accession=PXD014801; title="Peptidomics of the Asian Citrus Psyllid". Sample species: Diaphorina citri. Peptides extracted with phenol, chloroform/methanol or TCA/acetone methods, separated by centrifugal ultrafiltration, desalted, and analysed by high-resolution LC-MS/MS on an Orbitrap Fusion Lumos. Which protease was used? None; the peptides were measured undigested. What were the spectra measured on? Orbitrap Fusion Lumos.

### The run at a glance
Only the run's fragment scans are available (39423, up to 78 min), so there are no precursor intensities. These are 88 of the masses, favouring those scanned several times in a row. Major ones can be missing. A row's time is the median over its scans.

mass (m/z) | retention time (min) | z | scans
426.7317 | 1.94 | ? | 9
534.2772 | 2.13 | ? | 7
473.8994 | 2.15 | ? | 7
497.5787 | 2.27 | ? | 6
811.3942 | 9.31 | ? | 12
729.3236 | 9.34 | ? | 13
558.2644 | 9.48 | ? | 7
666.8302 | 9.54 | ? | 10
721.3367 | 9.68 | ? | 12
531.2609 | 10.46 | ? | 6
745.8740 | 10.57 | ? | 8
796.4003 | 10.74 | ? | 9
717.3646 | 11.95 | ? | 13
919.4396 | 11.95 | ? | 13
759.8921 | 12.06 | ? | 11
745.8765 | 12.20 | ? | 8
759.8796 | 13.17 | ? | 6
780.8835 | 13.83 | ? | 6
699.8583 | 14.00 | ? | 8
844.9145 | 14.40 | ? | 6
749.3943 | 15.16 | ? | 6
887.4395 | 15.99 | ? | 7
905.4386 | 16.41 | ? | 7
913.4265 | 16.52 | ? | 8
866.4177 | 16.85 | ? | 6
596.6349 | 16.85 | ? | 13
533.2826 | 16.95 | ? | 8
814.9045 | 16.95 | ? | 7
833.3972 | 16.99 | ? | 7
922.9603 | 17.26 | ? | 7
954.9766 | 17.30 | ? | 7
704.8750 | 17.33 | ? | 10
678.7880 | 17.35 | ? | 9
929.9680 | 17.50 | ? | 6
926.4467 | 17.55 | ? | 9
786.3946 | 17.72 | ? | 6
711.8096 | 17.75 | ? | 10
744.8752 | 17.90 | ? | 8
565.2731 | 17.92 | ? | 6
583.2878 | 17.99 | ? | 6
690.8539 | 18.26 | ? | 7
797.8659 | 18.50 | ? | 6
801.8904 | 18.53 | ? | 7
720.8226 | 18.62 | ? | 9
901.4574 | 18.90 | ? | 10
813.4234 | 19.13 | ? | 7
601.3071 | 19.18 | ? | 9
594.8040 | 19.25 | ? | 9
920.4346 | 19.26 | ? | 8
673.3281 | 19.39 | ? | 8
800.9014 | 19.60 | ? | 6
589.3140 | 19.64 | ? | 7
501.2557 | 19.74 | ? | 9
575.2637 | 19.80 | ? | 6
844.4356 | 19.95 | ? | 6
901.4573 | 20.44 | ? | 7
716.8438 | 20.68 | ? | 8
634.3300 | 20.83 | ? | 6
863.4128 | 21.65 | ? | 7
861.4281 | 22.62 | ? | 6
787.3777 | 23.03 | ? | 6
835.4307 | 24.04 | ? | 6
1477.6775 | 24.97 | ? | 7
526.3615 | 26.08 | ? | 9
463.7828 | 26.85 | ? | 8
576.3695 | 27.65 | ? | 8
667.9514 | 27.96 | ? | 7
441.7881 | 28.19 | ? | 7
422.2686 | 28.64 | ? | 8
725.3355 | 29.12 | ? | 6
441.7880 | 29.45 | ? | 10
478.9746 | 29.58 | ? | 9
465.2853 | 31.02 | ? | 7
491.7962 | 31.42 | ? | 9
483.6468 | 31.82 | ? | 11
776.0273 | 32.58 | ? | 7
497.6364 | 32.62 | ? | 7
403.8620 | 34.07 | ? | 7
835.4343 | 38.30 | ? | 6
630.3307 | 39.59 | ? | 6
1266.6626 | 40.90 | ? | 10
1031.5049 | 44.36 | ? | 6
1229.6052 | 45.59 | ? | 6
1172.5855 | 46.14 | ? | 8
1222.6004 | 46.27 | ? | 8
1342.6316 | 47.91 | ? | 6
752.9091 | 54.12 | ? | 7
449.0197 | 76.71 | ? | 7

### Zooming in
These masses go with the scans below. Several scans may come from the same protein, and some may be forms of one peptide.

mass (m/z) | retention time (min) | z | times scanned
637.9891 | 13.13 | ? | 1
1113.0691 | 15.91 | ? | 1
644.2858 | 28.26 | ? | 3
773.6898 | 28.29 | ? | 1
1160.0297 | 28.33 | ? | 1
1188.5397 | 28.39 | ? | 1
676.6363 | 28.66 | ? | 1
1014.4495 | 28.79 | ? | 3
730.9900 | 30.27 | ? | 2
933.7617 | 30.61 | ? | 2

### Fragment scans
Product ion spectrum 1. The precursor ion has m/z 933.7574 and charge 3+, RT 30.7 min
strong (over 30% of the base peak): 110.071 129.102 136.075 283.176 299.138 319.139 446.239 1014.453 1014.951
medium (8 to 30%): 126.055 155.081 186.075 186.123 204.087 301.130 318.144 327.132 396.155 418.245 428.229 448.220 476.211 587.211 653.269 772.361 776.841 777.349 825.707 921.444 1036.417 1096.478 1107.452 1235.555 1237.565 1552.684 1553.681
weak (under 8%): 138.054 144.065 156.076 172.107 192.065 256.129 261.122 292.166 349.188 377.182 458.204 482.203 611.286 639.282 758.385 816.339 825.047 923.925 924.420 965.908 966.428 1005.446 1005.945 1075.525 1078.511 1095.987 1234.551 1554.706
Rank 1: YYPGKYPGTGYPGYKAGYYNGYHY
Probability: 0.99
Source protein: Prisilkin-39-like (LOC103518540, A0A1S3DIT0)
Assigned peaks: 110.071 is Imm-H, 136.075 is Imm-Y, 155.081 is int PG, 186.123 is int GK, 256.129 is int PGT, 261.122 is int YP, 283.176 is int PGK, 292.166 is int KY, 299.138 is a2, 301.130 is y2-H2O, 318.144 is int YPG, 319.139 is y2, 327.132 is b2, 349.188 is int GKY, 446.239 is int YPGK, 476.211 is int PGTGY, 482.203 is y3, 653.269 is y5, 772.361 is b6, 776.841 is y13++, 777.349 is y13++ iso1, 816.339 is y6, 825.047 is y22+++, 965.908 is y17++, 1005.446 is y18-H2O++, 1005.945 is y18-NH3++, 1014.453 is y18++, 1014.951 is y18++ iso1, 1036.417 is y8, 1095.987 is y19++, 1107.452 is y9, 1235.555 is y10, 1552.684 is y13, 1553.681 is y13 iso1

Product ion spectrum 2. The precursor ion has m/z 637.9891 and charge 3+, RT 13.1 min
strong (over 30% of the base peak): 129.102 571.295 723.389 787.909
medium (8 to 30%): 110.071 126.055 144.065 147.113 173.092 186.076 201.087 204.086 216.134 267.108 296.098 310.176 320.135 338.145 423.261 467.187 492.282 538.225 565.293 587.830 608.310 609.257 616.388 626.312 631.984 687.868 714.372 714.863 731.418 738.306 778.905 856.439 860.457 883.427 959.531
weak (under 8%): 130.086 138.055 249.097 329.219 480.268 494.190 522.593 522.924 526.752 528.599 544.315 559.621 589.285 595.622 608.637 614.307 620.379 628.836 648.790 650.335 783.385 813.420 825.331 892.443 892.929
Rank 1: AEHEAAESKVEDNRAKK
Probability: 0.99
Source protein: Prisilkin-39-like (LOC103518540, A0A1S3DIT0)
Assigned peaks: 110.071 is Imm-H, 129.102 is y1-H2O, 130.086 is y1-NH3, 147.113 is y1, 173.092 is a2, 201.087 is b2, 216.134 is int SK, 249.097 is int EH-H2O, 267.108 is int EH, 320.135 is b3-H2O, 329.219 is y3-NH3, 338.145 is b3, 467.187 is b4, 480.268 is y8++, 526.752 is b10++, 538.225 is b5, 544.315 is y9++, 571.295 is y15+++, 587.830 is y10++, 609.257 is b6, 614.307 is y16+++, 616.388 is y5, 631.984 is precursor-H2O+++, 648.790 is b12++, 687.868 is y12++, 723.389 is y13++, 731.418 is y6, 738.306 is b7, 778.905 is y14-H2O++, 787.909 is y14++, 825.331 is b8, 856.439 is y15++, 860.457 is y7, 883.427 is b16++, 959.531 is y8

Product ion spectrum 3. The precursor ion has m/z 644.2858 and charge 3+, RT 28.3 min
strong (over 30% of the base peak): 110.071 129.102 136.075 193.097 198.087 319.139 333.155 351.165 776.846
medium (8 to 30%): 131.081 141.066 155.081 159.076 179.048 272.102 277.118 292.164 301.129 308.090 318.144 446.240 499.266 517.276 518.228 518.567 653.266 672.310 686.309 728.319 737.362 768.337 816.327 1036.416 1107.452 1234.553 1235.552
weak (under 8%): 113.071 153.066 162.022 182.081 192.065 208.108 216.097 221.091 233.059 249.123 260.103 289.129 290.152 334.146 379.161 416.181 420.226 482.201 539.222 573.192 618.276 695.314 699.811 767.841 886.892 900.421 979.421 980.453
Compared with scan 1, the neutral mass is about 868.41 Da lighter. The peaks in common include that scan's y2, y3, y5, y6, y8, y9, y10 and y13++.
Rank 1: GTGYPGYKAGYYNGYHY
Probability: 0.99
Source protein: Prisilkin-39-like (LOC103518540, A0A1S3DIT0)
Assigned peaks: 110.071 is Imm-H, 131.081 is a2, 136.075 is Imm-Y, 141.066 is b2-H2O, 155.081 is int PG, 159.076 is b2, 182.081 is y1, 193.097 is int GY-CO, 198.087 is b3-H2O, 216.097 is b3, 221.091 is int GY, 292.164 is int YK, 301.129 is y2-H2O, 318.144 is int GYP, 319.139 is y2, 351.165 is a4, 379.161 is b4, 420.226 is int GYKA, 446.240 is int PGYK, 482.201 is y3, 517.276 is int PGYKA, 539.222 is y4, 618.276 is y10++, 653.266 is y5, 699.811 is y11++, 728.319 is y12++, 768.337 is y13-NH3++, 776.846 is y13++, 816.327 is y6, 886.892 is y15++, 1036.416 is y8, 1107.452 is y9, 1235.552 is y10

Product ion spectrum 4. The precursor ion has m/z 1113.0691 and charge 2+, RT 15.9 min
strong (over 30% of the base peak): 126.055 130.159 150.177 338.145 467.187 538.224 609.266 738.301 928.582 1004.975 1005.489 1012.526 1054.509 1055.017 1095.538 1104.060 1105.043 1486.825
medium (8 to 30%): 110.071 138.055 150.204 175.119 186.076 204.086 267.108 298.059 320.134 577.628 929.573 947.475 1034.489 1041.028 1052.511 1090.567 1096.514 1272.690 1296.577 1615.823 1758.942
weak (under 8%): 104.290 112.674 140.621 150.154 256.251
Relative to scan 2, this peptide measures about 313.18 Da heavier. Shared peaks include that scan's b3, b4, b5, b6 and b7. Shifted by that mass: that scan's y8 to 1272.690 (y11 here).
Rank 1: AEHEAAESKVEDNRAKKDVV
Probability: 0.90
Source protein: Prisilkin-39-like (LOC103518540, A0A1S3DIT0)
Assigned peaks: 110.071 is Imm-H, 267.108 is int EH, 320.134 is b3-H2O, 338.145 is b3, 467.187 is b4, 538.224 is b5, 609.266 is b6, 738.301 is b7, 947.475 is b17++, 1004.975 is b18++, 1034.489 is b10-H2O, 1052.511 is b10, 1054.509 is b19++, 1055.017 is b19++ iso1, 1104.060 is precursor-H2O++, 1272.690 is y11, 1296.577 is b12, 1758.942 is y16

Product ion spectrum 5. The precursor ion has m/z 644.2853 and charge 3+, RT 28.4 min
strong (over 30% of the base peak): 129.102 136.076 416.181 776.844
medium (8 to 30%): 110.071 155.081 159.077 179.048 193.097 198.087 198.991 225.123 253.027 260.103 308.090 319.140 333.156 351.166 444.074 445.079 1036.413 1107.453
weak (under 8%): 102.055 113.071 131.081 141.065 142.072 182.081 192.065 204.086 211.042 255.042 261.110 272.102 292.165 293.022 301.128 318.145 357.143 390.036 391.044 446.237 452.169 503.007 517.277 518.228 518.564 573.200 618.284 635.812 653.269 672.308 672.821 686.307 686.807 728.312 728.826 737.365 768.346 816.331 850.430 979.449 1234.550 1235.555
The same precursor as scan 3 and at about the same time. The peaks in common include scan 3's y5, y6, y8, y9, y10, y10++, y12++ and y13++.
Rank 1: GTGYPGYKAGYYNGYHY
Probability: 0.99
Source protein: Prisilkin-39-like (LOC103518540, A0A1S3DIT0)
Assigned peaks: 110.071 is Imm-H, 131.081 is a2, 136.076 is Imm-Y, 141.065 is b2-H2O, 159.077 is b2, 182.081 is y1, 198.087 is b3-H2O, 301.128 is y2-H2O, 318.145 is int GYP, 319.140 is y2, 446.237 is int PGYK, 517.277 is int PGYKA, 618.284 is y10++, 653.269 is y5, 728.312 is y12++, 776.844 is y13++, 816.331 is y6, 1036.413 is y8, 1107.453 is y9, 1235.555 is y10

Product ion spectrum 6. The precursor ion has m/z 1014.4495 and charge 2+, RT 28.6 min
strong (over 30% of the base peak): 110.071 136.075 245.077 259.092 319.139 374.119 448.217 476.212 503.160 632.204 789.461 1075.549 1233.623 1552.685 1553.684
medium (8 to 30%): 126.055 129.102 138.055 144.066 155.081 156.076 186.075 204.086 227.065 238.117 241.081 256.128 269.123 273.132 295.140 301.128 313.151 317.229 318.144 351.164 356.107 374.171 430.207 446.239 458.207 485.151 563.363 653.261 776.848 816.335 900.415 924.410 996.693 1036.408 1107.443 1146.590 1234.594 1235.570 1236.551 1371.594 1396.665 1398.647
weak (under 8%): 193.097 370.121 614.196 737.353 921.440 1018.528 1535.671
Relative to scan 3, this peptide measures about 97.05 Da heavier. The peaks in common include that scan's y2, y5, y6, y8, y9, y10 and y13++. Moved by the same mass: that scan's b2 to 256.128 (b3 here), b3 to 313.151 (b4 here), b4 to 476.212 (b5 here).
Rank 1: PGTGYPGYKAGYYNGYHY
Probability: 0.99
Source protein: Prisilkin-39-like (LOC103518540, A0A1S3DIT0)
Assigned peaks: 110.071 is Imm-H, 136.075 is Imm-Y, 155.081 is b2, 238.117 is b3-H2O, 256.128 is b3, 295.140 is b4-H2O, 301.128 is y2-H2O, 313.151 is b4, 318.144 is int GYP, 319.139 is y2, 446.239 is int PGYK, 448.217 is a5, 458.207 is b5-H2O, 476.212 is b5, 653.261 is y5, 776.848 is y13++, 816.335 is y6, 921.440 is b9, 1036.408 is y8, 1107.443 is y9, 1235.570 is y10, 1535.671 is y13-NH3, 1552.685 is y13, 1553.684 is y13 iso1

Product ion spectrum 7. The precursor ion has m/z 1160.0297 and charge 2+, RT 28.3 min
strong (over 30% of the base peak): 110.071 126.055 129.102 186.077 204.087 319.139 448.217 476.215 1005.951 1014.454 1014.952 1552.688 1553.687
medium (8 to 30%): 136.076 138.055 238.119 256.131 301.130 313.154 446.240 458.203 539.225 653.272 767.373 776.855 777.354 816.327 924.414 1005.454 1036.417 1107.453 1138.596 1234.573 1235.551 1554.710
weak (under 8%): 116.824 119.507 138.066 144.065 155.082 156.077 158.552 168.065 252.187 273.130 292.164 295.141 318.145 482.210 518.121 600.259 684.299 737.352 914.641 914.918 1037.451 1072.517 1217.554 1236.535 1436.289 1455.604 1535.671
Compared with scan 6, the neutral mass is about 291.16 Da heavier. The peaks in common include that scan's y2, y5, y6, y8, y9, y10, y13 and y13++. Moved by the same mass: scan 6's b2 to 446.240 (b4 here), b5 to 767.373 (b7 here).
Rank 1: KYPGTGYPGYKAGYYNGYHY
Probability: 0.99
Source protein: Prisilkin-39-like (LOC103518540, A0A1S3DIT0)
Assigned peaks: 110.071 is Imm-H, 136.076 is Imm-Y, 238.119 is int PGT-H2O, 256.131 is int PGT, 292.164 is b2, 301.130 is y2-H2O, 318.145 is int YPG, 319.139 is y2, 446.240 is b4, 476.215 is int PGTGY, 482.210 is y3, 539.225 is y4, 653.272 is y5, 767.373 is b7, 776.855 is y13++, 816.327 is y6, 1005.454 is y18-H2O++, 1005.951 is y18-NH3++, 1014.454 is y18++, 1014.952 is y18++ iso1, 1036.417 is y8, 1107.453 is y9, 1235.551 is y10, 1455.604 is y12, 1535.671 is y13-NH3, 1552.688 is y13, 1553.687 is y13 iso1

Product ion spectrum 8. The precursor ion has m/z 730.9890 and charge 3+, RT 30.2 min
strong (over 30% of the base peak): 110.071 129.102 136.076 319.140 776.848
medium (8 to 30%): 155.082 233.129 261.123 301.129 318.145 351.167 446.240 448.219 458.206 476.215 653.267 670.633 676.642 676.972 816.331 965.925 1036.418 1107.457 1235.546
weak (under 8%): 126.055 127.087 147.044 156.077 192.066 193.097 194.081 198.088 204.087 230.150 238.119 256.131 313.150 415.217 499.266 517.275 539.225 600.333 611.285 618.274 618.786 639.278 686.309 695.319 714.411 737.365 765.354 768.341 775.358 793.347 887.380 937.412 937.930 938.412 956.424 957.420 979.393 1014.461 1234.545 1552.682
Compared with scan 7, the neutral mass is about 128.10 Da lighter. Shared peaks include that scan's y5, y6, y8, y9, y10, y13, y13++ and y18++. Shifted by that mass: that scan's b4 to 318.145 (b3 here), b7 to 639.278 (b6 here).
Rank 1: YPGTGYPGYKAGYYNGYHY
Probability: 0.99
Source protein: Prisilkin-39-like (LOC103518540, A0A1S3DIT0)
Assigned peaks: 110.071 is Imm-H, 127.087 is int PG-CO, 136.076 is Imm-Y, 155.082 is int PG, 233.129 is a2, 238.119 is int PGT-H2O, 256.131 is int PGT, 261.123 is b2, 301.129 is y2-H2O, 313.150 is int PGTG, 318.145 is b3, 319.140 is y2, 446.240 is int PGYK, 448.219 is a5, 458.206 is b5-H2O, 476.215 is b5, 517.275 is int PGYKA, 539.225 is y4, 611.285 is a6, 618.274 is y10++, 639.278 is b6, 653.267 is y5, 765.354 is a8, 768.341 is y13-NH3++, 776.848 is y13++, 793.347 is b8, 816.331 is y6, 937.412 is y16++, 938.412 is b9-H2O, 956.424 is b9, 957.420 is y17-NH3++, 965.925 is y17++, 979.393 is y7, 1014.461 is y18++, 1036.418 is y8, 1107.457 is y9, 1235.546 is y10, 1552.682 is y13

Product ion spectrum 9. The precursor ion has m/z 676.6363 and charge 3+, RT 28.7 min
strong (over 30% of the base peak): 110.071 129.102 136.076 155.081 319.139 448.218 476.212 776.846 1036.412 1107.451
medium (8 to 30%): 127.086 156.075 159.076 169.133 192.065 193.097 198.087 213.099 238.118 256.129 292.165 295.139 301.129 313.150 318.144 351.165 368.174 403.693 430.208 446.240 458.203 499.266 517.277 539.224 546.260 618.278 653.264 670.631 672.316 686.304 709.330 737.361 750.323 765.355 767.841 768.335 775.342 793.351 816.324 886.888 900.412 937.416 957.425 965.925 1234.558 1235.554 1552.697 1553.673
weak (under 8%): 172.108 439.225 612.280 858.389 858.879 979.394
Same neutral mass as scan 6, in a different charge state and at about the same time. Recurring here: that scan's y2, y5, y6, y8, y9, y10, y13 and y13++.
Rank 1: PGTGYPGYKAGYYNGYHY
Probability: 0.99
Source protein: Prisilkin-39-like (LOC103518540, A0A1S3DIT0)
Assigned peaks: 110.071 is Imm-H, 127.086 is a2, 136.076 is Imm-Y, 155.081 is b2, 159.076 is int GT, 238.118 is b3-H2O, 256.129 is b3, 292.165 is int YK, 295.139 is b4-H2O, 301.129 is y2-H2O, 313.150 is b4, 318.144 is int GYP, 319.139 is y2, 446.240 is int PGYK, 448.218 is a5, 458.203 is b5-H2O, 476.212 is b5, 517.277 is int PGYKA, 539.224 is y4, 612.280 is b7-H2O, 618.278 is y10++, 653.264 is y5, 670.631 is precursor-H2O+++, 765.355 is a8, 768.335 is y13-NH3++, 775.342 is b8-H2O, 776.846 is y13++, 793.351 is b8, 816.324 is y6, 886.888 is y15++, 937.416 is y16++, 965.925 is y17++, 979.394 is y7, 1036.412 is y8, 1107.451 is y9, 1235.554 is y10, 1552.697 is y13

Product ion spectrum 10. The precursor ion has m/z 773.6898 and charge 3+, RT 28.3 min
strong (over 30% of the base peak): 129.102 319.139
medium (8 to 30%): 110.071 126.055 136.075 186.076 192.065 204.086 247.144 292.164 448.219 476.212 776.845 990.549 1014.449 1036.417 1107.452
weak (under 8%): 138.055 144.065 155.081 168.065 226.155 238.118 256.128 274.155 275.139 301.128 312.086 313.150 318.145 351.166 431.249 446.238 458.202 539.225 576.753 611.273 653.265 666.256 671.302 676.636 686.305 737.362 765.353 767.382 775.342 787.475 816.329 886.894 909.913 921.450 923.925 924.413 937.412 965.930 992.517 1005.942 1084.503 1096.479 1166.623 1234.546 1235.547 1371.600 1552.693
The same neutral mass as scan 7, in a different charge state and at about the same time. Recurring here: that scan's y5, y6, y8, y9, y10, y13, y13++ and y18++.
Rank 1: KYPGTGYPGYKAGYYNGYHY
Probability: 0.99
Source protein: Prisilkin-39-like (LOC103518540, A0A1S3DIT0)
Assigned peaks: 110.071 is Imm-H, 136.075 is Imm-Y, 155.081 is int PG, 238.118 is int PGT-H2O, 256.128 is int PGT, 274.155 is b2-H2O, 275.139 is b2-NH3, 292.164 is b2, 301.128 is y2-H2O, 313.150 is int PGTG, 318.145 is int YPG, 319.139 is y2, 446.238 is b4, 476.212 is int PGTGY, 539.225 is y4, 653.265 is y5, 676.636 is y18+++, 767.382 is b7, 776.845 is y13++, 816.329 is y6, 886.894 is y15++, 921.450 is b9, 937.412 is y16++, 965.930 is y17++, 1005.942 is y18-NH3++, 1014.449 is y18++, 1036.417 is y8, 1084.503 is b10, 1107.452 is y9, 1235.547 is y10, 1552.693 is y13

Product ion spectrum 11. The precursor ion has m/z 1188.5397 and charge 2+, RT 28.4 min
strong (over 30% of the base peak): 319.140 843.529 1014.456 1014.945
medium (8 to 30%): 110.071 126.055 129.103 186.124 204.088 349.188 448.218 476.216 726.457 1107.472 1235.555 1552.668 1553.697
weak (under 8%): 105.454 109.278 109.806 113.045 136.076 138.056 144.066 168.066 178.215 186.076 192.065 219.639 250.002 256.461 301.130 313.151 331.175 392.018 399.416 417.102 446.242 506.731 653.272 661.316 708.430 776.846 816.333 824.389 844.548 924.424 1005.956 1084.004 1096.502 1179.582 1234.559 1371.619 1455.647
Compared with scan 10, this peptide measures about 57.02 Da heavier. The peaks in common include scan 10's y2, y5, y6, y9, y10, y13, y13++ and y18++. Shifted by that mass: scan 10's b2 to 349.188 (b3 here), b7 to 824.389 (b8 here).
Rank 1: GKYPGTGYPGYKAGYYNGYHY
Probability: 0.99
Source protein: Prisilkin-39-like (LOC103518540, A0A1S3DIT0)
Assigned peaks: 110.071 is Imm-H, 136.076 is Imm-Y, 186.124 is b2, 301.130 is y2-H2O, 313.151 is int PGTG, 319.140 is y2, 331.175 is b3-H2O, 349.188 is b3, 446.242 is b4, 476.216 is int PGTGY, 653.272 is y5, 776.846 is y13++, 816.333 is y6, 824.389 is b8, 1005.956 is y18-NH3++, 1014.456 is y18++, 1107.472 is y9, 1235.555 is y10, 1455.647 is y12, 1552.668 is y13

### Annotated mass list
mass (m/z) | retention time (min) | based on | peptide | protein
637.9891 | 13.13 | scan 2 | AEHEAAESKVEDNRAKK | Prisilkin-39-like (A0A1S3DIT0)
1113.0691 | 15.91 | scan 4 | AEHEAAESKVEDNRAKKDVV | Prisilkin-39-like (A0A1S3DIT0)
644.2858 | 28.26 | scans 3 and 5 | GTGYPGYKAGYYNGYHY | Prisilkin-39-like (A0A1S3DIT0)
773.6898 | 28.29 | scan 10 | KYPGTGYPGYKAGYYNGYHY | Prisilkin-39-like (A0A1S3DIT0)
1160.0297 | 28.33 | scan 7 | KYPGTGYPGYKAGYYNGYHY | Prisilkin-39-like (A0A1S3DIT0)
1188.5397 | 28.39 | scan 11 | GKYPGTGYPGYKAGYYNGYHY | Prisilkin-39-like (A0A1S3DIT0)
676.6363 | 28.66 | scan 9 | PGTGYPGYKAGYYNGYHY | Prisilkin-39-like (A0A1S3DIT0)
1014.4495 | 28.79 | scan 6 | PGTGYPGYKAGYYNGYHY | Prisilkin-39-like (A0A1S3DIT0)
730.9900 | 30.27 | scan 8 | YPGTGYPGYKAGYYNGYHY | Prisilkin-39-like (A0A1S3DIT0)
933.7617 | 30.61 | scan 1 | YYPGKYPGTGYPGYKAGYYNGYHY | Prisilkin-39-like (A0A1S3DIT0)

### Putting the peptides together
- Scans 1, 2, 3, 4, 5, 6, 7, 8, 9, 10 and 11: 8 peptides of Prisilkin-39-like (LOC103518540, A0A1S3DIT0). These scans cover residues 30-49 and 144-167 of its 167 residues.